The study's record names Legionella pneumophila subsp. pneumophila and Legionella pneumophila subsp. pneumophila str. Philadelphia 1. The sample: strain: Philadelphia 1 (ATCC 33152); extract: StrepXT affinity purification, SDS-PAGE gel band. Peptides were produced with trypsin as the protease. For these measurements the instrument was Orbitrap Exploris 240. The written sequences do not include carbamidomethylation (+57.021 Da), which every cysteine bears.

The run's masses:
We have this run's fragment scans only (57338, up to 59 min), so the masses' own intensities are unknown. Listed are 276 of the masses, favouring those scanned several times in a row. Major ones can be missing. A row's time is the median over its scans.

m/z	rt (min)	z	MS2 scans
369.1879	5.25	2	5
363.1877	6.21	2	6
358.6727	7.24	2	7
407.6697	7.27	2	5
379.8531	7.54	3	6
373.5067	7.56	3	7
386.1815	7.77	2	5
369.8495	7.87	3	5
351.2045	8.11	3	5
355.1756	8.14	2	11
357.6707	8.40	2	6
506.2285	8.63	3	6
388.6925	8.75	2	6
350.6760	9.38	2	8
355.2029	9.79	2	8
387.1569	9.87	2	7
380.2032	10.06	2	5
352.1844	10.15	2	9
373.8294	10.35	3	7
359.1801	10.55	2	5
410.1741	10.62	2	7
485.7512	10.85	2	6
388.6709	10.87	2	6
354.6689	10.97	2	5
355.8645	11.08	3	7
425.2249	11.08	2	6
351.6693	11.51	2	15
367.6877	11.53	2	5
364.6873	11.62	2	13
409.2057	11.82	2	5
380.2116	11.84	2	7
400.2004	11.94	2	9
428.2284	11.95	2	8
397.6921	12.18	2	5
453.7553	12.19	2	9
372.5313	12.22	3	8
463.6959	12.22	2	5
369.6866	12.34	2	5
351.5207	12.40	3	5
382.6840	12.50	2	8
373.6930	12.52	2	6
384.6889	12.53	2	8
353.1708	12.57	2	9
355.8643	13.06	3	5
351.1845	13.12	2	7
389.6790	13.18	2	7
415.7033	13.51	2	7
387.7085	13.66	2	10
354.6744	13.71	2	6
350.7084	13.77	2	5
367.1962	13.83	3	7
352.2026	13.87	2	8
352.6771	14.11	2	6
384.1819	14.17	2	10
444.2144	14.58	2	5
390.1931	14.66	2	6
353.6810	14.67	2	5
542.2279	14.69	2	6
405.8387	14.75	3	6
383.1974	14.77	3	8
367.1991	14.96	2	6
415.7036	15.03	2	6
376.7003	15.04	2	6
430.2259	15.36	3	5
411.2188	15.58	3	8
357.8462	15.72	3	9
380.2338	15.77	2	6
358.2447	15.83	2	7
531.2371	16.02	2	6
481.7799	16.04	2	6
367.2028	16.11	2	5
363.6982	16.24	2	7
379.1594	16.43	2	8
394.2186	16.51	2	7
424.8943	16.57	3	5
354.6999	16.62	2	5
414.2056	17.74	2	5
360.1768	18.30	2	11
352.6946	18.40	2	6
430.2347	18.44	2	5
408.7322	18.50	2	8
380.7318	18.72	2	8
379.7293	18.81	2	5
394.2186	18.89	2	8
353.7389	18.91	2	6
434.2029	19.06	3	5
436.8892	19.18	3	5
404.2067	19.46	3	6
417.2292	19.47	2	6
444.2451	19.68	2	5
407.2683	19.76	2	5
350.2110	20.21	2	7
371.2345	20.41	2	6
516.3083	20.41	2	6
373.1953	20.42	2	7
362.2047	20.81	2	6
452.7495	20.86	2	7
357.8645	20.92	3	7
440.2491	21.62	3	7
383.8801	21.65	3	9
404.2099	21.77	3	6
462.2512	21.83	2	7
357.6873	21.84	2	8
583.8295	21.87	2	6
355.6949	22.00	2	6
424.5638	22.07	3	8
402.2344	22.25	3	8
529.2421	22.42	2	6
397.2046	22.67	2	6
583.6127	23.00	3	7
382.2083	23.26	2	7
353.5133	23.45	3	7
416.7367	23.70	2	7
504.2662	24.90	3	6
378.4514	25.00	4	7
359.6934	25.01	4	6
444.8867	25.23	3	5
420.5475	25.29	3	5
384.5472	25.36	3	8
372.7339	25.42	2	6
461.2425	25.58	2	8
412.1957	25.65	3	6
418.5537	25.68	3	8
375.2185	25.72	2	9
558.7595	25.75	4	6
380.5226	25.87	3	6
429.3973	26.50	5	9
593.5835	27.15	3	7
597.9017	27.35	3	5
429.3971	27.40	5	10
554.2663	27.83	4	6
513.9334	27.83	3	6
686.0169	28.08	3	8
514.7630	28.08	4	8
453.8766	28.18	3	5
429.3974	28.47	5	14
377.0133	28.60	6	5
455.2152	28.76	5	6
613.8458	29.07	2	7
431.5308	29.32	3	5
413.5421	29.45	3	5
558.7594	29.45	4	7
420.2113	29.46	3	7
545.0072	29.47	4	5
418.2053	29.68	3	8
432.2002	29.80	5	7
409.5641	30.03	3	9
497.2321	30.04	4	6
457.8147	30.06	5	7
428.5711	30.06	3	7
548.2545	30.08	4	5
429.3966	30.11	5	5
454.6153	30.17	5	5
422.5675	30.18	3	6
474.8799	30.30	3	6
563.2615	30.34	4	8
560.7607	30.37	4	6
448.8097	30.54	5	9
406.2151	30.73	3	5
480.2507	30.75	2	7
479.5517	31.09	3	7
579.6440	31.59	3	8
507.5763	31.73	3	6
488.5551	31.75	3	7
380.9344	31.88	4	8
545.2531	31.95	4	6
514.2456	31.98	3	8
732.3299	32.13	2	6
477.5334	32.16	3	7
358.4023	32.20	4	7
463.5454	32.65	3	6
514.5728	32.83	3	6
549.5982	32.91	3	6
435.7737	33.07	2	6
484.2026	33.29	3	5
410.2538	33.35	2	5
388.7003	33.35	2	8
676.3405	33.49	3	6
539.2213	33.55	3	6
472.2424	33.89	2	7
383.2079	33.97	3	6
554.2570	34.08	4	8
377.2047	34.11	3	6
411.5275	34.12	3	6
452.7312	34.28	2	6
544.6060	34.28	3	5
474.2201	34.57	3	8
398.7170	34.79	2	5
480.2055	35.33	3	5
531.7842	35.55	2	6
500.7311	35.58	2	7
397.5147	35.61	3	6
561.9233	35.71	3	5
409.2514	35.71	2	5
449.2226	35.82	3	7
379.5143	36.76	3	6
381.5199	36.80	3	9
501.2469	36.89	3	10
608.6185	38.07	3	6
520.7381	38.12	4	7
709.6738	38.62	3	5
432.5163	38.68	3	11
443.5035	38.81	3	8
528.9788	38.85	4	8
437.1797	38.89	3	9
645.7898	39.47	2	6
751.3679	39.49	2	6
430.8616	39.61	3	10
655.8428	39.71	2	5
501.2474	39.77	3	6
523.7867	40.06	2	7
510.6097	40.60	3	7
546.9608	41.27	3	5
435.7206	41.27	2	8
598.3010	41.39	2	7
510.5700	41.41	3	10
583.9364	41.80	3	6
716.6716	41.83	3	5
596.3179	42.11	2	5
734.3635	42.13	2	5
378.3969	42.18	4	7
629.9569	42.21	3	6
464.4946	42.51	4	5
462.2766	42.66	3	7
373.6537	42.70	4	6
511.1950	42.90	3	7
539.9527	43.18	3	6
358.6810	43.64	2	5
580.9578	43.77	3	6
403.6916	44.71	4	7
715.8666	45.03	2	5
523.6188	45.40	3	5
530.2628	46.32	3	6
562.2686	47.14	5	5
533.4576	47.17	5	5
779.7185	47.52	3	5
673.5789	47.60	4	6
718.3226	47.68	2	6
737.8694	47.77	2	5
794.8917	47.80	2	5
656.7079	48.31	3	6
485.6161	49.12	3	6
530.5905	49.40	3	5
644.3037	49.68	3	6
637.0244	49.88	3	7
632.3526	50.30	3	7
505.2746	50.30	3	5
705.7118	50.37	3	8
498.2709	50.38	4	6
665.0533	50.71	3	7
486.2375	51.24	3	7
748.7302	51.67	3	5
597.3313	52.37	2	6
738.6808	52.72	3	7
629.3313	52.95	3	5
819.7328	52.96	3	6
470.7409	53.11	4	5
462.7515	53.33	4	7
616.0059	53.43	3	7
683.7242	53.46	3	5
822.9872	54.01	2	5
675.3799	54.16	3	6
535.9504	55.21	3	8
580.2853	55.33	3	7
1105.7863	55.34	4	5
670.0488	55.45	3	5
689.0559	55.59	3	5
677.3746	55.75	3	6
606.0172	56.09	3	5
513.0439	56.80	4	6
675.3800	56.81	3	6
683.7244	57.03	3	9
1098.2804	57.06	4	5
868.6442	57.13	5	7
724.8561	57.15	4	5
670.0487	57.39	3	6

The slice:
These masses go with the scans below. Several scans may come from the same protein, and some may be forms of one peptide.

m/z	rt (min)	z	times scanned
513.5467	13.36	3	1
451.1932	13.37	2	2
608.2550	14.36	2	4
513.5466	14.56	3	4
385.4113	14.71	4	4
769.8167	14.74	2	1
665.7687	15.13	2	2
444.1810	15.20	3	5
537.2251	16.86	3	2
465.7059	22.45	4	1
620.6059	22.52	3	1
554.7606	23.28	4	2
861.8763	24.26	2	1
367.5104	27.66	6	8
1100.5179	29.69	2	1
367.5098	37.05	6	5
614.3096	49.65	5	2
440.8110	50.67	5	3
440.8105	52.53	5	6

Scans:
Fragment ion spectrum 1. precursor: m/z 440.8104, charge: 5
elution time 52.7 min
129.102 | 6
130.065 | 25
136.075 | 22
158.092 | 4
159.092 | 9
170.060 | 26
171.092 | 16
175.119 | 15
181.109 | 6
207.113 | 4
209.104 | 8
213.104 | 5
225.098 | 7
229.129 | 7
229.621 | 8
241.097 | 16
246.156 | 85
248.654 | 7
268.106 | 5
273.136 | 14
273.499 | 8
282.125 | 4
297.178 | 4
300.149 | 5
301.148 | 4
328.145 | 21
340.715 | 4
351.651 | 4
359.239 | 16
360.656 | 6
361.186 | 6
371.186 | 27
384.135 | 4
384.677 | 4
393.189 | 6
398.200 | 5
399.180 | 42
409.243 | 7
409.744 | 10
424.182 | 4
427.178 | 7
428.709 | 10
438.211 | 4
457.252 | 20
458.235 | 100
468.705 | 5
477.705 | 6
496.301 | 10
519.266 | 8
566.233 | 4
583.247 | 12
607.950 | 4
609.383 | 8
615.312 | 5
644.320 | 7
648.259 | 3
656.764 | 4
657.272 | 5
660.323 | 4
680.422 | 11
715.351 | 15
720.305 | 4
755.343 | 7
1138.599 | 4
Peaks accounted for: 136.075: imm. Y | 158.092: y1-NH3 | 175.119: y1 | 225.098: b2 | 229.129: y2-NH3 | 246.156: y2 | 248.654: y4²⁺ | 340.715: y6²⁺ | 351.651: b7-H2O²⁺ | 359.239: y3 | 360.656: b7²⁺ | 409.243: y7²⁺ | 468.705: b9-H2O²⁺ | 477.705: b9²⁺ | 496.301: y4 | 583.247: b6 | 609.383: y5 | 615.312: y11-NH3²⁺ | 656.764: b12²⁺ | 657.272: b12²⁺ isotope | 680.422: y6 | 720.305: b7
Candidate peptides:
* HSGVSDHYAENDAHALHLAR	0.99
Protein: Propionyl CoA carboxylase beta subunit (lpg1827, Q5ZUH1)

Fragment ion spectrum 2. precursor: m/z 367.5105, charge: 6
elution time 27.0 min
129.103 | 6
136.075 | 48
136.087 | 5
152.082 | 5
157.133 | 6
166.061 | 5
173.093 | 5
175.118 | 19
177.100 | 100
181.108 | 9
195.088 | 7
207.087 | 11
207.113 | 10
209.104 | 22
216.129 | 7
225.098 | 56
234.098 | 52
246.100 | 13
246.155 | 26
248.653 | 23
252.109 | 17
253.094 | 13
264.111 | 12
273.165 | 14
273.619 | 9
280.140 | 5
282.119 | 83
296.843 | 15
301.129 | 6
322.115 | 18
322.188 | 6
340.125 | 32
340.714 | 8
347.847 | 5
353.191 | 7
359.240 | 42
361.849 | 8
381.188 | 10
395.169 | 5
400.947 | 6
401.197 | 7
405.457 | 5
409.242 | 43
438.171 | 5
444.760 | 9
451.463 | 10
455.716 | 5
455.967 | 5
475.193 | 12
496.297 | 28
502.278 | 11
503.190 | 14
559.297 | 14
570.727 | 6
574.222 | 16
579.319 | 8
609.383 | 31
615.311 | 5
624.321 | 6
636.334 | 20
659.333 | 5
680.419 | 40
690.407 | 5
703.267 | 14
The same neutral mass as scan 1, in a different charge state, but 26 min earlier. The peaks in common include that scan's y2, y3, y4, y4²⁺, y5, y6, y6²⁺ and y7²⁺.
Peaks accounted for: 136.075: imm. Y | 175.118: y1 | 181.108: int AH-CO | 207.087: b2-H2O | 209.104: int AH | 225.098: b2 | 246.155: y2 | 248.653: y4²⁺ | 253.094: int DH | 264.111: b3-H2O | 273.165: y7³⁺ | 280.140: int AHA | 282.119: b3 | 296.843: y8³⁺ | 301.129: int HY | 322.115: int SDH-H2O | 322.188: int HAL | 340.125: int SDH | 340.714: y6²⁺ | 353.191: a4 | 359.240: y3 | 381.188: b4 | 395.169: int DAHA | 409.242: y7²⁺ | 438.171: int NDAH | 444.760: y8²⁺ | 496.297: y4 | 502.278: y9²⁺ | 503.190: int SDHY | 559.297: y10²⁺ | 609.383: y5 | 659.333: y12²⁺ | 680.419: y6
Candidate peptides:
* HSGVSDHYAENDAHALHLAR	0.99
Protein: Propionyl CoA carboxylase beta subunit (lpg1827, Q5ZUH1)

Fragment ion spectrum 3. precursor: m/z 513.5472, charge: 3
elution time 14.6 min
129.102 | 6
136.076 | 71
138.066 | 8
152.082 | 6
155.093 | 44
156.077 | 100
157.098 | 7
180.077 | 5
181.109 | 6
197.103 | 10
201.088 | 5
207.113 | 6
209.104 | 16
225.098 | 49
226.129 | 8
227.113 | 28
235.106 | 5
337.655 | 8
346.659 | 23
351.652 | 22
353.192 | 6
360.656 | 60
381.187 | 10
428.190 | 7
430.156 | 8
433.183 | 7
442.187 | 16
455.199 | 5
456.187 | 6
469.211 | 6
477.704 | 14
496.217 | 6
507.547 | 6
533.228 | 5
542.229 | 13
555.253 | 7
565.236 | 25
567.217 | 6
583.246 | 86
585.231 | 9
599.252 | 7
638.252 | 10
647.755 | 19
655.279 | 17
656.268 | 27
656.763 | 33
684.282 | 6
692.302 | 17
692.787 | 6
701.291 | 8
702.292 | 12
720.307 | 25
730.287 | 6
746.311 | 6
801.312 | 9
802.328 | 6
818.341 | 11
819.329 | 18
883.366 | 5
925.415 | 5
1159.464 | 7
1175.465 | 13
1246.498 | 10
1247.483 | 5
Relative to scan 1, the neutral mass is about 661.40 Da lighter. Shared peaks include that scan's b2, b6, b7, b7²⁺, b9²⁺ and b12²⁺.
Peaks accounted for: 129.102: int GV-CO | 136.076: imm. Y | 138.066: y1-H2O | 156.077: y1 | 157.098: int GV | 197.103: a2 | 201.088: int AE | 207.113: int YA-CO | 209.104: y2-H2O | 225.098: b2 | 227.113: y2 | 235.106: int YA | 351.652: b7-H2O²⁺ | 353.192: a4 | 360.656: b7²⁺ | 381.187: b4 | 430.156: int AEND | 433.183: b8-H2O²⁺ | 442.187: b8²⁺ | 456.187: y4 | 477.704: b9²⁺ | 507.547: parent-H2O³⁺ | 533.228: b10-H2O²⁺ | 542.229: b10²⁺ | 555.253: a6 | 565.236: b6-H2O | 567.217: y5-H2O | 583.246: b6 | 585.231: y5 | 599.252: b11²⁺ | 638.252: y6-H2O | 647.755: b12-H2O²⁺ | 656.268: y6 | 656.763: b12²⁺ | 701.291: y13²⁺ | 702.292: b7-H2O | 720.307: b7 | 801.312: y7-H2O | 819.329: y7 | 883.366: b8
Candidate peptides:
* HSGVSDHYAENDAH	0.99
Protein: Propionyl CoA carboxylase beta subunit (lpg1827, Q5ZUH1)

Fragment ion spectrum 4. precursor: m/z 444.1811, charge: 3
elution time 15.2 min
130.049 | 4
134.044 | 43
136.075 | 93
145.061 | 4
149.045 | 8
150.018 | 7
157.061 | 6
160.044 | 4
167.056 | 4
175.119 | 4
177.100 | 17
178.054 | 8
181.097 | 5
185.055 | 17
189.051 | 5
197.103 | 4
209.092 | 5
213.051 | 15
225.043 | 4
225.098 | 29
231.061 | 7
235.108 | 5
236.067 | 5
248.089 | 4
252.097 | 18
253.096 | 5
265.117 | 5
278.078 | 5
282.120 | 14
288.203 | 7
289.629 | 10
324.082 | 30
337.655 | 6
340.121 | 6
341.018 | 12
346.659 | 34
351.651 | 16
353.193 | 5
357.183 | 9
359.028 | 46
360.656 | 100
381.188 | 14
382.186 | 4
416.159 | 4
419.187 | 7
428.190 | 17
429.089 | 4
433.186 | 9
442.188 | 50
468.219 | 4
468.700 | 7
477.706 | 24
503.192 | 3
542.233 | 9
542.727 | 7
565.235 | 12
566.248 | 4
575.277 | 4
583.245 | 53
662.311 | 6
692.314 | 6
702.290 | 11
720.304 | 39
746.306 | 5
Compared with scan 3, this peptide measures about 208.10 Da lighter. Shared peaks include scan 3's b2, b4, b6, b7, b7²⁺, b8²⁺ and b9²⁺. Moved by the same mass: that scan's y4 to 248.089 (y2 here).
Peaks accounted for: 134.044: y1 | 136.075: imm. Y | 145.061: int SG | 197.103: a2 | 225.098: b2 | 231.061: y2-NH3 | 235.108: int YA | 248.089: y2 | 282.120: b3 | 351.651: b7-H2O²⁺ | 353.193: a4 | 360.656: b7²⁺ | 381.188: b4 | 416.159: int DHY | 433.186: b8-H2O²⁺ | 442.188: b8²⁺ | 468.219: b5 | 468.700: b9-H2O²⁺ | 477.706: b9²⁺ | 565.235: b6-H2O | 583.245: b6 | 692.314: a7 | 702.290: b7-H2O | 720.304: b7
Candidate peptides:
* HSGVSDHYAEND	0.99
Protein: Propionyl CoA carboxylase beta subunit (lpg1827, Q5ZUH1)

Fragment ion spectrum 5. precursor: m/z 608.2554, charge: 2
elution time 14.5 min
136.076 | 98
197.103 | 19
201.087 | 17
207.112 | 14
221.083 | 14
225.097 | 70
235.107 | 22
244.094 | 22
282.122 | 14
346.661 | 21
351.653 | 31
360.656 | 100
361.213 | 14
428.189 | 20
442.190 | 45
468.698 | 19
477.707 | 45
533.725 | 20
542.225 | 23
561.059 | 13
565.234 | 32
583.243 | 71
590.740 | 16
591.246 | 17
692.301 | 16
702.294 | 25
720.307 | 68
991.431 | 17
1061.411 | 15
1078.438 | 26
Against scan 4, this peptide measures about 115.03 Da lighter. The peaks in common include scan 4's b2, b3, b6, b7, b7²⁺, b8²⁺ and b9²⁺.
Peaks accounted for: 136.076: imm. Y | 197.103: a2 | 201.087: int AE | 207.112: int YA-CO | 225.097: b2 | 235.107: int YA | 244.094: y2-H2O | 282.122: b3 | 351.653: b7-H2O²⁺ | 360.656: b7²⁺ | 442.190: b8²⁺ | 468.698: b9-H2O²⁺ | 477.707: b9²⁺ | 542.225: b10²⁺ | 565.234: b6-H2O | 583.243: b6 | 702.294: b7-H2O | 720.307: b7 | 991.431: y9 | 1061.411: y10-NH3 | 1078.438: y10
Candidate peptides:
* HSGVSDHYAEN	0.99
Protein: Propionyl CoA carboxylase beta subunit (lpg1827, Q5ZUH1)

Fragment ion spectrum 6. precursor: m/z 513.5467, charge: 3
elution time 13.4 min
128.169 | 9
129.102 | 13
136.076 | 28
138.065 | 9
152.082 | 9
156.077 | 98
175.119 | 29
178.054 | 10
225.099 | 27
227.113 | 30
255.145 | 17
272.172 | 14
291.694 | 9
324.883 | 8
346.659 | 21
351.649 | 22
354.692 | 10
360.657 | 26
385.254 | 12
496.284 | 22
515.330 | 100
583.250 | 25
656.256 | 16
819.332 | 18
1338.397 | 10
Same precursor as scan 3. The peaks in common include that scan's b2, b6, b7²⁺, y1, y2, y6 and y7.
Peaks accounted for: 136.076: imm. Y | 138.065: y1-H2O | 156.077: y1 | 225.099: b2 | 227.113: y2 | 351.649: b7-H2O²⁺ | 360.657: b7²⁺ | 583.250: b6 | 656.256: y6 | 819.332: y7
Candidate peptides:
* HSGVSDHYAENDAH	0.90
Protein: Propionyl CoA carboxylase beta subunit (lpg1827, Q5ZUH1)

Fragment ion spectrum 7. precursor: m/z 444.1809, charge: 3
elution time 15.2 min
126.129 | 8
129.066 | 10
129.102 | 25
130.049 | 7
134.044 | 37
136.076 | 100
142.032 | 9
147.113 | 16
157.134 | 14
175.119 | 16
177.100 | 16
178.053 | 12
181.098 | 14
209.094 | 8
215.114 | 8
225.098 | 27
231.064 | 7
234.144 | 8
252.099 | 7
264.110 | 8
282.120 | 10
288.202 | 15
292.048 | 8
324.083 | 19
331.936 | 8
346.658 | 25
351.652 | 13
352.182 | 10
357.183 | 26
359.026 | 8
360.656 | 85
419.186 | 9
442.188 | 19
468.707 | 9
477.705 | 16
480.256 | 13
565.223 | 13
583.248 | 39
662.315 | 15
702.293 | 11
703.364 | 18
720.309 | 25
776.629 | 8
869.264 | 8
Same precursor as scan 4 and at about the same time. The peaks in common include scan 4's b2, b3, b6, b7, b7²⁺, b8²⁺, b9²⁺ and y1.
Peaks accounted for: 134.044: y1 | 136.076: imm. Y | 225.098: b2 | 231.064: y2-NH3 | 264.110: b3-H2O | 282.120: b3 | 351.652: b7-H2O²⁺ | 360.656: b7²⁺ | 442.188: b8²⁺ | 468.707: b9-H2O²⁺ | 477.705: b9²⁺ | 583.248: b6 | 702.293: b7-H2O | 720.309: b7
Candidate peptides:
* HSGVSDHYAEND	0.99
Protein: Propionyl CoA carboxylase beta subunit (lpg1827, Q5ZUH1)

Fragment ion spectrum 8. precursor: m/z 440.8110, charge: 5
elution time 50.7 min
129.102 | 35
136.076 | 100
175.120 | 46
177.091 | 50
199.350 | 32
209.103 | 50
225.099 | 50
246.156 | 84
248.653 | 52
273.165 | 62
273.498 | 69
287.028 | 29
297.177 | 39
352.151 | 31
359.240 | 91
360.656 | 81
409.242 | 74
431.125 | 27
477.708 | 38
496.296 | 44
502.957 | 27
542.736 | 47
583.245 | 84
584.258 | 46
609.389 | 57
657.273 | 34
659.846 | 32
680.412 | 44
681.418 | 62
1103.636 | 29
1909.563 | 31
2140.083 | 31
The same neutral mass as scan 2, at another charge, but 24 min later. Recurring here: scan 2's y2, y3, y4, y4²⁺, y5, y6, y7²⁺ and y7³⁺.
Peaks accounted for: 136.076: imm. Y | 175.120: y1 | 209.103: int AH | 225.099: b2 | 246.156: y2 | 248.653: y4²⁺ | 273.165: y7³⁺ | 359.240: y3 | 360.656: b7²⁺ | 409.242: y7²⁺ | 477.708: b9²⁺ | 496.296: y4 | 583.245: b6 | 609.389: y5 | 680.412: y6
Candidate peptides:
* HSGVSDHYAENDAHALHLAR	0.99
Protein: Propionyl CoA carboxylase beta subunit (lpg1827, Q5ZUH1)

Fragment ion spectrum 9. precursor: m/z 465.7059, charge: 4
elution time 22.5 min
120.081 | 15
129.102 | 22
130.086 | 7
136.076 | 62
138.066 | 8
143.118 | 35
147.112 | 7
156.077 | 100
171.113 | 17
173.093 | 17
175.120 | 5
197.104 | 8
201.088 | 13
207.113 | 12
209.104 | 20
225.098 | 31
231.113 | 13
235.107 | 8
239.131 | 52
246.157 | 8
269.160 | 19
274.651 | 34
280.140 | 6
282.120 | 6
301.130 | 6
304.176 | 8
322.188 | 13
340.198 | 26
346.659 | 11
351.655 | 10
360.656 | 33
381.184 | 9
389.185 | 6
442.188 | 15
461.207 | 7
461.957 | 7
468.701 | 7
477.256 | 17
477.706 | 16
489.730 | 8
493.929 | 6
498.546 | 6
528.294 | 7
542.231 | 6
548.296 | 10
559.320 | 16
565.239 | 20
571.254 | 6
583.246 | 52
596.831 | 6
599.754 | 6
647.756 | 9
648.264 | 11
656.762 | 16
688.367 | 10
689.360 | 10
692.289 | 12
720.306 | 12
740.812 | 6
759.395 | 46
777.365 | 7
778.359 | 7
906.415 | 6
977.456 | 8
Compared with scan 3, the neutral mass is about 321.17 Da heavier. Recurring here: that scan's b6, b7, b7²⁺, b8²⁺, b9²⁺, b10²⁺, b12²⁺ and y1. Moved by the same mass: scan 3's y2 to 548.296 (y5 here), y4 to 777.365 (y7 here), y5 to 906.415 (y8 here).
Peaks accounted for: 136.076: imm. Y | 138.066: y1-H2O | 156.077: y1 | 173.093: int AE-CO | 197.104: a2 | 201.088: int AE | 207.113: int YA-CO | 209.104: int AH | 225.098: b2 | 235.107: int YA | 239.131: y4²⁺ | 269.160: y2 | 274.651: y5²⁺ | 280.140: int AHA | 282.120: b3 | 301.130: int HY | 322.188: y3-H2O | 340.198: y3 | 351.655: b7-H2O²⁺ | 360.656: b7²⁺ | 381.184: b4 | 389.185: y7²⁺ | 442.188: b8²⁺ | 461.207: parent-H2O⁴⁺ | 468.701: b9-H2O²⁺ | 477.256: y4 | 477.706: b9²⁺ | 542.231: b10²⁺ | 548.296: y5 | 565.239: b6-H2O | 583.246: b6 | 647.756: b12-H2O²⁺ | 648.264: b12-H2O²⁺ isotope | 656.762: b12²⁺ | 692.289: b13²⁺ | 720.306: b7 | 777.365: y7 | 906.415: y8
Candidate peptides:
* HSGVSDHYAENDAHALH	0.99
Protein: Propionyl CoA carboxylase beta subunit (lpg1827, Q5ZUH1)

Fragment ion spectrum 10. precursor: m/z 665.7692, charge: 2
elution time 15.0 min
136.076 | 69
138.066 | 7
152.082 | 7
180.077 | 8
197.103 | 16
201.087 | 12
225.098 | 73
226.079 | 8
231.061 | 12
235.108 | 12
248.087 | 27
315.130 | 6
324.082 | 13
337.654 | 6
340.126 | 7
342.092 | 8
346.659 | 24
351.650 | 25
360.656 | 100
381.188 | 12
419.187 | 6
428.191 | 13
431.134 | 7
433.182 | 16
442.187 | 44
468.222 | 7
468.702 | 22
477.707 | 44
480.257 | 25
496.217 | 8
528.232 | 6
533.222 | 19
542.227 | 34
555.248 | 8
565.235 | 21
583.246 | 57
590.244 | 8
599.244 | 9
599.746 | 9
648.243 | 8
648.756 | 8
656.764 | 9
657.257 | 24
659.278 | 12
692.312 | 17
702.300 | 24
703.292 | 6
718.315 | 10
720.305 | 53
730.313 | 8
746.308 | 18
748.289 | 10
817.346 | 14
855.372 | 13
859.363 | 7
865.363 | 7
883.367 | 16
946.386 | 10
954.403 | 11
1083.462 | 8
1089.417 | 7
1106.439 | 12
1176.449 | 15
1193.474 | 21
The same neutral mass as scan 4, at another charge and at about the same time. The peaks in common include that scan's b4, b5, b6, b7, b7²⁺, b8²⁺, b9²⁺ and y2.
Peaks accounted for: 136.076: imm. Y | 197.103: a2 | 201.087: int AE | 225.098: b2 | 231.061: y2-NH3 | 235.108: int YA | 248.087: y2 | 315.130: int AEN | 340.126: int SDH | 351.650: b7-H2O²⁺ | 360.656: b7²⁺ | 381.188: b4 | 433.182: b8-H2O²⁺ | 442.187: b8²⁺ | 468.222: b5 | 468.702: b9-H2O²⁺ | 477.707: b9²⁺ | 533.222: b10-H2O²⁺ | 542.227: b10²⁺ | 555.248: a6 | 565.235: b6-H2O | 583.246: b6 | 590.244: b11-H2O²⁺ | 599.244: b11²⁺ | 599.746: b11²⁺ isotope | 656.764: parent-H2O²⁺ | 657.257: parent-NH3²⁺ | 692.312: a7 | 702.300: b7-H2O | 720.305: b7 | 748.289: y6 | 855.372: a8 | 865.363: b8-H2O | 883.367: b8 | 954.403: b9 | 1089.417: y10-NH3 | 1106.439: y10 | 1176.449: y11-NH3 | 1193.474: y11
Candidate peptides:
* HSGVSDHYAEND	0.99
Protein: Propionyl CoA carboxylase beta subunit (lpg1827, Q5ZUH1)

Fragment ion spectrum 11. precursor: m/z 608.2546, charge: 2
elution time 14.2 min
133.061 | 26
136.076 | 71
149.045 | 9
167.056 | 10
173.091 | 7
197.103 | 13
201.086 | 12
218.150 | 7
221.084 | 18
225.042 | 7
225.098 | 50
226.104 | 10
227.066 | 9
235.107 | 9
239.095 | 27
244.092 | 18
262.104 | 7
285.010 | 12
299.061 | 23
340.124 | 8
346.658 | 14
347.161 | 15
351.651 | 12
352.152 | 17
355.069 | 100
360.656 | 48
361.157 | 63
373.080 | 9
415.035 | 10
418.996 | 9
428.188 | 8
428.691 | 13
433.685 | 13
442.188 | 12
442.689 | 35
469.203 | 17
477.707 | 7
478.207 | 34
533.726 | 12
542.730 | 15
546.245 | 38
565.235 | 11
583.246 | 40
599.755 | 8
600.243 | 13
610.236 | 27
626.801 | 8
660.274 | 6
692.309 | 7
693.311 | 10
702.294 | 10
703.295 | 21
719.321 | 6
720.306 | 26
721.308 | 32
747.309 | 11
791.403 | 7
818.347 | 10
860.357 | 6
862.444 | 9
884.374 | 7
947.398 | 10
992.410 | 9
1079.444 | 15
The same precursor as scan 5 and at about the same time. Shared peaks include scan 5's b2, b6, b7, b7²⁺, b8²⁺ and b9²⁺.
Peaks accounted for: 133.061: y1 | 136.076: imm. Y | 197.103: a2 | 225.098: b2 | 244.092: y2-H2O | 262.104: y2 | 340.124: int SDH | 351.651: b7-H2O²⁺ | 360.656: b7²⁺ | 442.188: b8²⁺ | 477.707: b9²⁺ | 565.235: b6-H2O | 583.246: b6 | 692.309: a7 | 702.294: b7-H2O | 720.306: b7
Candidate peptides:
* HSGVSDHYAEN	0.99
Protein: Propionyl CoA carboxylase beta subunit (lpg1827, Q5ZUH1)

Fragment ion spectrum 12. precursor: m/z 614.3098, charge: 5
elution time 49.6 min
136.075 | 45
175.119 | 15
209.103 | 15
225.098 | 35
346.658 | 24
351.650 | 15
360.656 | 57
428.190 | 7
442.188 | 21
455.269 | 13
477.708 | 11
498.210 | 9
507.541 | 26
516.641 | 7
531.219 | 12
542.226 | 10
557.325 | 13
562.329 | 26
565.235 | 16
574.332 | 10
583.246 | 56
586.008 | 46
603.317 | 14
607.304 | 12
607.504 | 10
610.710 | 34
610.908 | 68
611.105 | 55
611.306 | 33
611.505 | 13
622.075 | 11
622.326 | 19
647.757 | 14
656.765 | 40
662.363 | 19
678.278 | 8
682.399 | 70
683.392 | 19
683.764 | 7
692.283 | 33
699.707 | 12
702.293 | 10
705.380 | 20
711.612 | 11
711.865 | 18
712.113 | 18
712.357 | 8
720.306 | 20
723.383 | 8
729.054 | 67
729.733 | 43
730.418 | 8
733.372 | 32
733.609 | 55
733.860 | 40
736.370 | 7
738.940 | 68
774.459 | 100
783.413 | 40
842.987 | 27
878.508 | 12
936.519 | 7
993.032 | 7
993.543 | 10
Relative to scan 2, the neutral mass is about 867.49 Da heavier. Recurring here: scan 2's b2 and y1. Moved by the same mass, divided by the ion's charge: scan 2's y4²⁺ to 682.399 (y12²⁺ here), y6²⁺ to 774.459 (y14²⁺ here), y7²⁺ to 842.987 (y15²⁺ here), y7³⁺ to 562.329 (y15³⁺ here), y8²⁺ to 878.508 (y16²⁺ here).
Peaks accounted for: 136.075: imm. Y | 175.119: y1 | 209.103: int AH | 225.098: b2 | 351.650: b7-H2O²⁺ | 360.656: b7²⁺ | 442.188: b8²⁺ | 455.269: y12³⁺ | 477.708: b9²⁺ | 507.541: b14³⁺ | 516.641: y14³⁺ | 531.219: b15³⁺ | 542.226: b10²⁺ | 557.325: y10²⁺ | 562.329: y15³⁺ | 565.235: b6-H2O | 583.246: b6 | 586.008: y16³⁺ | 603.317: y5 | 610.710: parent-H2O⁵⁺ | 610.908: parent-NH3⁵⁺ | 611.105: parent-NH3⁵⁺ isotope | 611.306: parent-NH3⁵⁺ 2nd isotope | 611.505: parent-NH3⁵⁺ 3rd isotope | 647.757: b12-H2O²⁺ | 656.765: b12²⁺ | 662.363: y18³⁺ | 682.399: y12²⁺ | 683.764: b13-NH3²⁺ | 692.283: b13²⁺ | 702.293: b7-H2O | 705.380: y19³⁺ | 720.306: b7 | 729.054: y20³⁺ | 730.418: y13-NH3²⁺ | 738.940: y13²⁺ | 774.459: y14²⁺ | 783.413: y21³⁺ | 842.987: y15²⁺ | 878.508: y16²⁺ | 993.032: y18²⁺ | 993.543: y18²⁺ isotope
Candidate peptides:
* HSGVSDHYAENDAHALHLARVAISNLNR	0.99
Protein: Propionyl CoA carboxylase beta subunit (lpg1827, Q5ZUH1)

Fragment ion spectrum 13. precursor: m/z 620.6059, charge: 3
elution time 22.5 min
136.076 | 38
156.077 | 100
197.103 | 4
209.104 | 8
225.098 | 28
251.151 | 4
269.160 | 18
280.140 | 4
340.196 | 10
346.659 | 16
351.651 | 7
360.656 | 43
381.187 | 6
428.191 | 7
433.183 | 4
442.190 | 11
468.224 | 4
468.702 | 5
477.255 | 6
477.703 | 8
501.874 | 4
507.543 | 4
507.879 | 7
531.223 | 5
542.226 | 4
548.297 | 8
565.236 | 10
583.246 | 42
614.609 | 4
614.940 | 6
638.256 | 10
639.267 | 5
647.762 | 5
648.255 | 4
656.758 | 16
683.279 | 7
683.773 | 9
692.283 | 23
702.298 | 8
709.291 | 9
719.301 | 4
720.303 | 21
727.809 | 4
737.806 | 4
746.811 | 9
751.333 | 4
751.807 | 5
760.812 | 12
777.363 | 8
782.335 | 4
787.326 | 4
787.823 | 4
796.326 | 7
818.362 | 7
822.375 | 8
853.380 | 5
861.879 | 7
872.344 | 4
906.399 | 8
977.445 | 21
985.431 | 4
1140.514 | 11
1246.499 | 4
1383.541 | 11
Same neutral mass as scan 9, at another charge and at about the same time. The peaks in common include that scan's b13²⁺, y1, y2, y3, y4, y5, y7 and y8.
Peaks accounted for: 136.076: imm. Y | 156.077: y1 | 197.103: a2 | 209.104: int AH | 225.098: b2 | 251.151: y2-H2O | 269.160: y2 | 280.140: int AHA | 340.196: y3 | 351.651: b7-H2O²⁺ | 360.656: b7²⁺ | 381.187: b4 | 433.183: b8-H2O²⁺ | 442.190: b8²⁺ | 468.224: b5 | 468.702: b9-H2O²⁺ | 477.255: y4 | 477.703: b9²⁺ | 542.226: b10²⁺ | 548.297: y5 | 565.236: b6-H2O | 583.246: b6 | 614.609: parent-H2O³⁺ | 614.940: parent-NH3³⁺ | 647.762: b12-H2O²⁺ | 648.255: b12-NH3²⁺ | 656.758: b12²⁺ | 683.279: b13-H2O²⁺ | 683.773: b13-NH3²⁺ | 692.283: b13²⁺ | 702.298: b7-H2O | 720.303: b7 | 751.807: b14-H2O²⁺ | 760.812: b14²⁺ | 777.363: y7 | 787.326: b15-H2O²⁺ | 787.823: b15-NH3²⁺ | 796.326: b15²⁺ | 818.362: y15²⁺ | 861.879: y16²⁺ | 906.399: y8 | 977.445: y9 | 1140.514: y10 | 1383.541: b13
Candidate peptides:
* HSGVSDHYAENDAHALH	0.99
Protein: Propionyl CoA carboxylase beta subunit (lpg1827, Q5ZUH1)

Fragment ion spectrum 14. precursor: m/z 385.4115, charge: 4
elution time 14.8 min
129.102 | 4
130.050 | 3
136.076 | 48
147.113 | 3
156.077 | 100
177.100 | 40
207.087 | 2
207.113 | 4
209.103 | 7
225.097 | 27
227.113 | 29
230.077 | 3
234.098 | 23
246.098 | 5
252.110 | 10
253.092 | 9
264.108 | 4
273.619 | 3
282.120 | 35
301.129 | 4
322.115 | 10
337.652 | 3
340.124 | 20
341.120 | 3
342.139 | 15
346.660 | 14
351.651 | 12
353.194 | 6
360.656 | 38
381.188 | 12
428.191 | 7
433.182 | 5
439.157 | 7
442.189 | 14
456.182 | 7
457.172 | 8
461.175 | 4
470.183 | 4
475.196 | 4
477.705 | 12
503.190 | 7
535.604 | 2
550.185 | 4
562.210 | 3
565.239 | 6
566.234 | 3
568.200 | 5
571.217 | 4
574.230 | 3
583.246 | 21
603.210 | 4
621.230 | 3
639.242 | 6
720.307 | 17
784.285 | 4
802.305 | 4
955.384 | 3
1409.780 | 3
Same neutral mass as scan 6, in a different charge state. Shared peaks include that scan's b2, b6, b7²⁺, y1 and y2.
Peaks accounted for: 136.076: imm. Y | 156.077: y1 | 207.087: b2-H2O | 209.103: y2-H2O | 225.097: b2 | 227.113: y2 | 230.077: int ND | 253.092: int DH | 264.108: b3-H2O | 282.120: b3 | 301.129: int HY | 322.115: int SDH-H2O | 340.124: int SDH | 342.139: y3 | 351.651: b7-H2O²⁺ | 353.194: a4 | 360.656: b7²⁺ | 381.188: b4 | 433.182: b8-H2O²⁺ | 439.157: y4-NH3 | 442.189: b8²⁺ | 456.182: y4 | 470.183: y8-NH3²⁺ | 477.705: b9²⁺ | 503.190: int SDHY | 565.239: b6-H2O | 568.200: y5-NH3 | 571.217: y10-NH3²⁺ | 583.246: b6 | 639.242: y6-NH3 | 720.307: b7 | 802.305: y7-NH3
Candidate peptides:
* HSGVSDHYAENDAH	0.99
Protein: Propionyl CoA carboxylase beta subunit (lpg1827, Q5ZUH1)

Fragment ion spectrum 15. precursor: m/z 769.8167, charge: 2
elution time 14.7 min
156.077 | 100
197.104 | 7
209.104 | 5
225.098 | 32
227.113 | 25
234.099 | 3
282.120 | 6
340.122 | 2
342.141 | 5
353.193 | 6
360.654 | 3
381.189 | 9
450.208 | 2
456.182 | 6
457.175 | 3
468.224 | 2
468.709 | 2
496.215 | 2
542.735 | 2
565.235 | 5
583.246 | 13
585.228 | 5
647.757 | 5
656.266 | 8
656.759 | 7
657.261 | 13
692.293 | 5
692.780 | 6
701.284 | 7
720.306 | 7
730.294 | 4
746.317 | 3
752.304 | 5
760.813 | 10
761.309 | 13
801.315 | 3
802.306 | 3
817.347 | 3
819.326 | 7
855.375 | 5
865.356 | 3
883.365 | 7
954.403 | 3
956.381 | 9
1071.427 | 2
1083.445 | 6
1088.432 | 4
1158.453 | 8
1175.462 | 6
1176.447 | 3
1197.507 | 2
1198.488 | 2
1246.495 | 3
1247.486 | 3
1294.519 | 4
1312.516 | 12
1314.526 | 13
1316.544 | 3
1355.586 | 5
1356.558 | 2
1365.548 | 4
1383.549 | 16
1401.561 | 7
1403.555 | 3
The same neutral mass as scan 6, at another charge. Shared peaks include scan 6's b2, b6, b7²⁺, y1, y2, y6 and y7.
Peaks accounted for: 156.077: y1 | 197.104: a2 | 209.104: y2-H2O | 225.098: b2 | 227.113: y2 | 282.120: b3 | 340.122: int SDH | 342.141: y3 | 353.193: a4 | 360.654: b7²⁺ | 381.189: b4 | 450.208: b5-H2O | 456.182: y4 | 468.224: b5 | 468.709: b9-H2O²⁺ | 565.235: b6-H2O | 583.246: b6 | 585.228: y5 | 647.757: b12-H2O²⁺ | 656.266: y6 | 656.759: b12²⁺ | 692.293: b13²⁺ | 692.780: y13-NH3²⁺ | 701.284: y13²⁺ | 720.306: b7 | 760.813: parent-H2O²⁺ | 761.309: parent-NH3²⁺ | 801.315: y7-H2O | 802.306: y7-NH3 | 819.326: y7 | 855.375: a8 | 865.356: b8-H2O | 883.365: b8 | 954.403: b9 | 956.381: y8 | 1071.427: y9 | 1083.445: b10 | 1158.453: y10 | 1197.507: b11 | 1294.519: b12-H2O | 1312.516: b12 | 1314.526: y12 | 1365.548: b13-H2O | 1383.549: b13 | 1401.561: y13
Candidate peptides:
* HSGVSDHYAENDAH	0.99
Protein: Propionyl CoA carboxylase beta subunit (lpg1827, Q5ZUH1)

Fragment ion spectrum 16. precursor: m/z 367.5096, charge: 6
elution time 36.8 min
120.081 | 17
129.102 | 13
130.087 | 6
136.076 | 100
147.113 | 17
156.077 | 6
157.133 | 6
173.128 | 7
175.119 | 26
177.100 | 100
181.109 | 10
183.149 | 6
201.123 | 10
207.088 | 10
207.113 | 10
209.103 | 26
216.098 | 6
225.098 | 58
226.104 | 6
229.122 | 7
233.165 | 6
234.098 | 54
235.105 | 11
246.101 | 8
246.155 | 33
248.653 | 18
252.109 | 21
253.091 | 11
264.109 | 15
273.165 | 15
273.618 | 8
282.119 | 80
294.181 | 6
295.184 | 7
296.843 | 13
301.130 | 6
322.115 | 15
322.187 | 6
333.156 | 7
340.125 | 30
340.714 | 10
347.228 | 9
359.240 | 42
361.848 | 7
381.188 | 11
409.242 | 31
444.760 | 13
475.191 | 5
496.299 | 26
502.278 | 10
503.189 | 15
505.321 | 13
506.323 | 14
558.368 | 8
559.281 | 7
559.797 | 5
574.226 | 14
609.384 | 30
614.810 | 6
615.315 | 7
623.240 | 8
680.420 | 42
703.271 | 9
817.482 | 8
Same neutral mass as scan 1, in a different charge state, but 16 min earlier. Shared peaks include scan 1's y2, y3, y4, y4²⁺, y5, y6, y6²⁺ and y7²⁺.
Peaks accounted for: 136.076: imm. Y | 175.119: y1 | 181.109: int AH-CO | 207.088: b2-H2O | 209.103: int AH | 225.098: b2 | 246.155: y2 | 248.653: y4²⁺ | 253.091: int DH | 264.109: b3-H2O | 273.165: y7³⁺ | 282.119: b3 | 296.843: y8³⁺ | 301.130: int HY | 322.115: int SDH-H2O | 322.187: int HAL | 340.125: int SDH | 340.714: y6²⁺ | 359.240: y3 | 381.188: b4 | 409.242: y7²⁺ | 444.760: y8²⁺ | 496.299: y4 | 502.278: y9²⁺ | 503.189: int SDHY | 609.384: y5 | 614.810: y11-H2O²⁺ | 615.315: y11-H2O²⁺ isotope | 680.420: y6 | 817.482: y7
Candidate peptides:
* HSGVSDHYAENDAHALHLAR	0.99
Protein: Propionyl CoA carboxylase beta subunit (lpg1827, Q5ZUH1)

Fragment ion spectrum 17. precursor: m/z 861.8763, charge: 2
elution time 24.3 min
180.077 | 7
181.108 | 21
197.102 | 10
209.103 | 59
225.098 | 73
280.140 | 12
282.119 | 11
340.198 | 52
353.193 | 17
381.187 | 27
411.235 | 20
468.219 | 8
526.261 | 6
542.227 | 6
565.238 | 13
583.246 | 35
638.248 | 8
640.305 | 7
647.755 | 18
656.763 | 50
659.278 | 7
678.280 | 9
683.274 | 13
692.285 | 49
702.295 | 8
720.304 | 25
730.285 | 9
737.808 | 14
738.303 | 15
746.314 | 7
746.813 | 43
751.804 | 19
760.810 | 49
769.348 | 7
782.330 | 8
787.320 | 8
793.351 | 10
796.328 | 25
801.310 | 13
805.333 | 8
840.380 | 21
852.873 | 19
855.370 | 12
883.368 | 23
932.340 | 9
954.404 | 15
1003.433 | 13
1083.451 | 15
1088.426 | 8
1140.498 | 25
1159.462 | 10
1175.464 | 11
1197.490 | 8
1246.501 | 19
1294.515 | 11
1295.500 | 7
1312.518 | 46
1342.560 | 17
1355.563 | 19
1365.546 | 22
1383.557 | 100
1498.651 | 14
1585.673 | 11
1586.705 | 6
Against scan 9, the neutral mass is about 137.06 Da lighter. Shared peaks include scan 9's b2, b3, b4, b6, b7, b10²⁺, b12²⁺ and b13²⁺. Shifted by that mass: that scan's y4 to 340.198 (y3 here), y5 to 411.235 (y4 here), y7 to 640.305 (y6 here), y8 to 769.348 (y7 here).
Peaks accounted for: 181.108: int AH-CO | 197.102: a2 | 209.103: int AH | 225.098: b2 | 280.140: int AHA | 282.119: b3 | 340.198: y3 | 353.193: a4 | 381.187: b4 | 411.235: y4 | 468.219: b5 | 526.261: y5 | 542.227: b10²⁺ | 565.238: b6-H2O | 583.246: b6 | 640.305: y6 | 647.755: b12-H2O²⁺ | 656.763: b12²⁺ | 683.274: b13-H2O²⁺ | 692.285: b13²⁺ | 702.295: b7-H2O | 720.304: b7 | 751.804: b14-H2O²⁺ | 760.810: b14²⁺ | 769.348: y7 | 787.320: b15-H2O²⁺ | 793.351: y15²⁺ | 796.328: b15²⁺ | 840.380: y8 | 852.873: parent-H2O²⁺ | 855.370: a8 | 883.368: b8 | 954.404: b9 | 1083.451: b10 | 1140.498: y10 | 1197.490: b11 | 1294.515: b12-H2O | 1295.500: b12-NH3 | 1312.518: b12 | 1342.560: y12 | 1355.563: a13 | 1365.546: b13-H2O | 1383.557: b13 | 1498.651: y14 | 1585.673: y15
Candidate peptides:
* HSGVSDHYAENDAHAL	0.99
Protein: Propionyl CoA carboxylase beta subunit (lpg1827, Q5ZUH1)

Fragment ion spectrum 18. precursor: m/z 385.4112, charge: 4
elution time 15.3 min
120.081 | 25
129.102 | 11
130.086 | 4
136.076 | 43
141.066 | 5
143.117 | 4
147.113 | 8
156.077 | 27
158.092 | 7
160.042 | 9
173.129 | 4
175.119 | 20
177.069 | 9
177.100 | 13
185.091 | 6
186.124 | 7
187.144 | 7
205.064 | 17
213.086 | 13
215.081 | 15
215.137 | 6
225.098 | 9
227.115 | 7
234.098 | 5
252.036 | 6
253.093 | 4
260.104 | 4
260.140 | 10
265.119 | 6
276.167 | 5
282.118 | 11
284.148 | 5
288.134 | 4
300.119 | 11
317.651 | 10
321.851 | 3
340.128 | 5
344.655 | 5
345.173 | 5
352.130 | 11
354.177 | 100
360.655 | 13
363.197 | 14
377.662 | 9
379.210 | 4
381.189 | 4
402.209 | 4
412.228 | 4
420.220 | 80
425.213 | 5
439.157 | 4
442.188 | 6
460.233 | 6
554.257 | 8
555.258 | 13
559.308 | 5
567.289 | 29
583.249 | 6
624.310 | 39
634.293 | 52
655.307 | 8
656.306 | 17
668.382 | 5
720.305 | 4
Same precursor as scan 14. The peaks in common include scan 14's b3, b4, b6, b7, b7²⁺, b8²⁺, y1 and y2.
Peaks accounted for: 136.076: imm. Y | 156.077: y1 | 225.098: b2 | 227.115: y2 | 282.118: b3 | 360.655: b7²⁺ | 381.189: b4 | 439.157: y4-NH3 | 442.188: b8²⁺ | 583.249: b6 | 720.305: b7
Candidate peptides:
* HSGVSDHYAENDAH	0.85
Protein: Propionyl CoA carboxylase beta subunit (lpg1827, Q5ZUH1)

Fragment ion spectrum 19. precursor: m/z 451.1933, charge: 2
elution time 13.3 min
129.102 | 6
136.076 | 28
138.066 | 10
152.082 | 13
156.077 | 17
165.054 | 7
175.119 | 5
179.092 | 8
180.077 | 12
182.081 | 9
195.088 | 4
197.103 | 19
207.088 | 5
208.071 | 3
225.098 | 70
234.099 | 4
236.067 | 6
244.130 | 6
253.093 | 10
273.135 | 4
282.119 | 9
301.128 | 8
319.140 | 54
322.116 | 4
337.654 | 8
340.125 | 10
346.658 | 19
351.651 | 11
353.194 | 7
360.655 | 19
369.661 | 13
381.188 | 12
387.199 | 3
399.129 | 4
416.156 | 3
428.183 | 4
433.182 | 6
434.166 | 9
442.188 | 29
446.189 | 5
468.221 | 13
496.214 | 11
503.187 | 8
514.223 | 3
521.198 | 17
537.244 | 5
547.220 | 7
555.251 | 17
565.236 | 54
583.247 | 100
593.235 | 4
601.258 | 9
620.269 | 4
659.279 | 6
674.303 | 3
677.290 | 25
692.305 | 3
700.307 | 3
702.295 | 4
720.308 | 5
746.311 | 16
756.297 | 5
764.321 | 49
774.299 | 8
Against scan 11, the neutral mass is about 314.12 Da lighter. Shared peaks include scan 11's b2, b6, b7 and b7²⁺.
Peaks accounted for: 136.076: imm. Y | 182.081: y1 | 197.103: a2 | 207.088: b2-H2O | 225.098: b2 | 244.130: int SGV | 253.093: int DH | 282.119: b3 | 301.128: y2-H2O | 319.140: y2 | 322.116: int SDH-H2O | 340.125: int SDH | 351.651: b7-H2O²⁺ | 353.194: a4 | 360.655: b7²⁺ | 381.188: b4 | 416.156: y3-H2O | 434.166: y3 | 442.188: parent-H2O²⁺ | 468.221: b5 | 503.187: y4-H2O | 521.198: y4 | 555.251: a6 | 565.236: b6-H2O | 583.247: b6 | 620.269: y5 | 659.279: y6-H2O | 677.290: y6 | 702.295: b7-H2O | 720.308: b7 | 746.311: y7-H2O | 764.321: y7
Candidate peptides:
* HSGVSDHY	0.99
Protein: Propionyl CoA carboxylase beta subunit (lpg1827, Q5ZUH1)

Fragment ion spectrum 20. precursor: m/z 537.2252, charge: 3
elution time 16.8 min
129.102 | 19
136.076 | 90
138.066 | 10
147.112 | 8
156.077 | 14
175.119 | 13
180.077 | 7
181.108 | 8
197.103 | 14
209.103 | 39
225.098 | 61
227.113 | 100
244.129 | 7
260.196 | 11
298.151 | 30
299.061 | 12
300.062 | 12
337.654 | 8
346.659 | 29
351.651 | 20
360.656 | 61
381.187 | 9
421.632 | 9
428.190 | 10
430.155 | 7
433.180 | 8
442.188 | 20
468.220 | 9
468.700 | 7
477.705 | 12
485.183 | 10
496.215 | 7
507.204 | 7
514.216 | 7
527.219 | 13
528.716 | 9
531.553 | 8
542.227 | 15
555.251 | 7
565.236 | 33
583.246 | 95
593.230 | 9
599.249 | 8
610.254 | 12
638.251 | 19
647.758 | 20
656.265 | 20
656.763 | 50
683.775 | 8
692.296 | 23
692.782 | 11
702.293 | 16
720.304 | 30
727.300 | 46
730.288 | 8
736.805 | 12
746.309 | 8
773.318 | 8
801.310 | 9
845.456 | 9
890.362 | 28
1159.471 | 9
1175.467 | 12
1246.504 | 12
Relative to scan 3, this peptide measures about 71.03 Da heavier. Shared peaks include that scan's b6, b7, b7²⁺, b8²⁺, b9²⁺, b10²⁺, b11²⁺ and b12²⁺. Shifted by that mass: that scan's y1 to 227.113 (y2 here), y2 to 298.151 (y3 here), y4 to 527.219 (y5 here), y5 to 656.265 (y6 here), y6 to 727.300 (y7 here).
Peaks accounted for: 136.076: imm. Y | 197.103: a2 | 209.103: y2-H2O | 225.098: b2 | 227.113: y2 | 244.129: int SGV | 298.151: y3 | 351.651: b7-H2O²⁺ | 360.656: b7²⁺ | 381.187: b4 | 430.155: int AEND | 433.180: b8-H2O²⁺ | 442.188: b8²⁺ | 468.220: b5 | 468.700: b9-H2O²⁺ | 477.705: b9²⁺ | 514.216: y9²⁺ | 527.219: y5 | 531.553: parent-NH3³⁺ | 542.227: b10²⁺ | 555.251: a6 | 565.236: b6-H2O | 583.246: b6 | 599.249: b11²⁺ | 638.251: y6-H2O | 647.758: b12-H2O²⁺ | 656.265: y6 | 656.763: b12²⁺ | 702.293: b7-H2O | 720.304: b7 | 727.300: y7 | 736.805: y14²⁺ | 890.362: y8
Candidate peptides:
* HSGVSDHYAENDAHA	0.99
Protein: Propionyl CoA carboxylase beta subunit (lpg1827, Q5ZUH1)

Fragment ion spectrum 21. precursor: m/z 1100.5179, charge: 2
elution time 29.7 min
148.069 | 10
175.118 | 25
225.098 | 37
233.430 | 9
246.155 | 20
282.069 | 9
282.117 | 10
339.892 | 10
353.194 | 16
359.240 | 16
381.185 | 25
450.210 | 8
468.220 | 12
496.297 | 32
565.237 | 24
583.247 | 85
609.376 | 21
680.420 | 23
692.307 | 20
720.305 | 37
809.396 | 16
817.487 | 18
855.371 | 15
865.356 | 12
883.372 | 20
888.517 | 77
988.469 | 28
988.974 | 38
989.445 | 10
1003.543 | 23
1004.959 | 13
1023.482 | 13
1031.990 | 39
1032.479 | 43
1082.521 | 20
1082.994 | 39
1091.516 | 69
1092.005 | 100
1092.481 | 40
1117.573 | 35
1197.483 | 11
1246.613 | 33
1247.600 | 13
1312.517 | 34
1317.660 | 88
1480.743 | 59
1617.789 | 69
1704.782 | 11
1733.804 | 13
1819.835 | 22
Same neutral mass as scan 2, in a different charge state, but 3 min later. The peaks in common include scan 2's b3, b4, y1, y2, y3, y4, y5 and y6.
Peaks accounted for: 175.118: y1 | 225.098: b2 | 246.155: y2 | 282.117: b3 | 353.194: a4 | 359.240: y3 | 381.185: b4 | 450.210: b5-H2O | 468.220: b5 | 496.297: y4 | 565.237: b6-H2O | 583.247: b6 | 609.376: y5 | 680.420: y6 | 692.307: a7 | 720.305: b7 | 809.396: y14²⁺ | 817.487: y7 | 855.371: a8 | 865.356: b8-H2O | 883.372: b8 | 888.517: y8 | 988.469: y18²⁺ | 988.974: y18²⁺ isotope | 1003.543: y9 | 1004.959: b19-NH3²⁺ | 1023.482: y19-NH3²⁺ | 1031.990: y19²⁺ | 1091.516: parent-H2O²⁺ | 1092.005: parent-NH3²⁺ | 1117.573: y10 | 1197.483: b11 | 1246.613: y11 | 1312.517: b12 | 1317.660: y12 | 1480.743: y13 | 1617.789: y14 | 1819.835: y16
Candidate peptides:
* HSGVSDHYAENDAHALHLAR	0.99
Protein: Propionyl CoA carboxylase beta subunit (lpg1827, Q5ZUH1)

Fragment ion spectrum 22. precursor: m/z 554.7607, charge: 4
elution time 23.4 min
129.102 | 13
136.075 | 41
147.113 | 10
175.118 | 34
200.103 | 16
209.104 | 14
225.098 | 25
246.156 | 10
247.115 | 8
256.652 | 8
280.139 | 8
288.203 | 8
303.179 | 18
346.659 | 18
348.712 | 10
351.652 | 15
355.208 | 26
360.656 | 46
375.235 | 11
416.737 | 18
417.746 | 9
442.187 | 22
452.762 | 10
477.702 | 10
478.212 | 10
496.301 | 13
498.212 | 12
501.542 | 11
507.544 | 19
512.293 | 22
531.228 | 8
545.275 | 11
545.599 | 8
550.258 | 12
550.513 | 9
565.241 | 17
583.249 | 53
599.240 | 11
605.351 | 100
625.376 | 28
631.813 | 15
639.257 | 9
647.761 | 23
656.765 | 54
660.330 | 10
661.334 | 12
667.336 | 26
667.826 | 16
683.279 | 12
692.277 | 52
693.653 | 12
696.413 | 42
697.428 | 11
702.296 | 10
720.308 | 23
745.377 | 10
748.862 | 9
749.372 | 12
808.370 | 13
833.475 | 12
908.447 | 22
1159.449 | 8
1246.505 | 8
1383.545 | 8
Relative to scan 21, this peptide measures about 15.99 Da heavier. The peaks in common include scan 21's b2, b6, b7, y1 and y2. Shifted by that mass: scan 21's y4 to 512.293, y5 to 625.376, y6 to 696.413, y7 to 833.475.
Peaks accounted for: 136.075: imm. Y | 175.118: y1 | 209.104: int AH | 225.098: b2 | 246.156: y2 | 256.652: y4²⁺ | 280.139: int AHA | 348.712: y6²⁺ | 351.652: b7-H2O²⁺ | 360.656: b7²⁺ | 442.187: b8²⁺ | 452.762: y8²⁺ | 477.702: b9²⁺ | 507.544: b14³⁺ | 512.293: y4 | 531.228: b15³⁺ | 545.275: y14³⁺ | 550.258: parent-H2O⁴⁺ | 550.513: parent-NH3⁴⁺ | 565.241: b6-H2O | 583.249: b6 | 599.240: b11²⁺ | 625.376: y5 | 631.813: y11²⁺ | 647.761: b12-H2O²⁺ | 656.765: b12²⁺ | 667.336: y12²⁺ | 683.279: b13-H2O²⁺ | 692.277: b13²⁺ | 693.653: y19³⁺ | 696.413: y6 | 702.296: b7-H2O | 720.308: b7 | 748.862: y13²⁺ | 833.475: y7 | 1383.545: b13
Candidate peptides:
* HSGVSDHYAENDAHALH[Oxidation]LAR	0.50
Protein: Propionyl CoA carboxylase beta subunit (lpg1827, Q5ZUH1), if the peptide is right

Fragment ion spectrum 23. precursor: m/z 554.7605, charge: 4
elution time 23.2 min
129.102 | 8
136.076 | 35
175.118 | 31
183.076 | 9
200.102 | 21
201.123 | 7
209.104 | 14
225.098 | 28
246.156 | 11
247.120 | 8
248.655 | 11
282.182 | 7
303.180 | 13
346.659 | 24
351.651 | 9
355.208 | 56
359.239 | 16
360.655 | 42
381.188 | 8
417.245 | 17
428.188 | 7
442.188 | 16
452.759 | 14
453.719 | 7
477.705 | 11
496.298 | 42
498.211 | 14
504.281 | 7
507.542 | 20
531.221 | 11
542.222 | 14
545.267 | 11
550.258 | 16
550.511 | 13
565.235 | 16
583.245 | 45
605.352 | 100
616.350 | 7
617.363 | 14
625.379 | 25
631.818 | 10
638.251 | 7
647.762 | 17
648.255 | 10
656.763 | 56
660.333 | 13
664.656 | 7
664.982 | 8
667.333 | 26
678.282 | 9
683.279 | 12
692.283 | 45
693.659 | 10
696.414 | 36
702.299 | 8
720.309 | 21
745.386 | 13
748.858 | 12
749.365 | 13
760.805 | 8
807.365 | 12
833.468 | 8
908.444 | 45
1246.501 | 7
Peaks accounted for: no assignments
Candidate peptides: unassigned

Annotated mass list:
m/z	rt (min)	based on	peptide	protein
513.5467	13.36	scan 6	HSGVSDHYAENDAH	Propionyl CoA carboxylase beta subunit (Q5ZUH1)
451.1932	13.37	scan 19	HSGVSDHY	Propionyl CoA carboxylase beta subunit (Q5ZUH1)
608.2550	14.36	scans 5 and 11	HSGVSDHYAEN	Propionyl CoA carboxylase beta subunit (Q5ZUH1)
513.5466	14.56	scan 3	HSGVSDHYAENDAH	Propionyl CoA carboxylase beta subunit (Q5ZUH1)
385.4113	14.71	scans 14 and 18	HSGVSDHYAENDAH	Propionyl CoA carboxylase beta subunit (Q5ZUH1)
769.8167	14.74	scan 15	HSGVSDHYAENDAH	Propionyl CoA carboxylase beta subunit (Q5ZUH1)
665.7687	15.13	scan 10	HSGVSDHYAEND	Propionyl CoA carboxylase beta subunit (Q5ZUH1)
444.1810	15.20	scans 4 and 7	HSGVSDHYAEND	Propionyl CoA carboxylase beta subunit (Q5ZUH1)
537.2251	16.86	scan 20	HSGVSDHYAENDAHA	Propionyl CoA carboxylase beta subunit (Q5ZUH1)
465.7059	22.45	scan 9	HSGVSDHYAENDAHALH	Propionyl CoA carboxylase beta subunit (Q5ZUH1)
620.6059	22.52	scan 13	HSGVSDHYAENDAHALH	Propionyl CoA carboxylase beta subunit (Q5ZUH1)
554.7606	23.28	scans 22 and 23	HSGVSDHYAENDAHALH[Oxidation]LAR (uncertain)	Propionyl CoA carboxylase beta subunit (Q5ZUH1), if the peptide is right
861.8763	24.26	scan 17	HSGVSDHYAENDAHAL	Propionyl CoA carboxylase beta subunit (Q5ZUH1)
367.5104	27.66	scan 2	HSGVSDHYAENDAHALHLAR	Propionyl CoA carboxylase beta subunit (Q5ZUH1)
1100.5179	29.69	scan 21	HSGVSDHYAENDAHALHLAR	Propionyl CoA carboxylase beta subunit (Q5ZUH1)
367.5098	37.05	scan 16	HSGVSDHYAENDAHALHLAR	Propionyl CoA carboxylase beta subunit (Q5ZUH1)
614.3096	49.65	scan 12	HSGVSDHYAENDAHALHLARVAISNLNR	Propionyl CoA carboxylase beta subunit (Q5ZUH1)
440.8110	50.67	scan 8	HSGVSDHYAENDAHALHLAR	Propionyl CoA carboxylase beta subunit (Q5ZUH1)
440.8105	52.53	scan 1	HSGVSDHYAENDAHALHLAR	Propionyl CoA carboxylase beta subunit (Q5ZUH1)

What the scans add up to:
- Scans 1, 2, 3, 4, 5, 6, 7, 8, 9, 10, 11, 12, 13, 14, 15, 16, 17, 18, 19, 20 and 21: 9 peptides of Propionyl CoA carboxylase beta subunit (lpg1827, Q5ZUH1). These scans cover residues 241-268 of its 535 residues. Scan 22 may belong here too.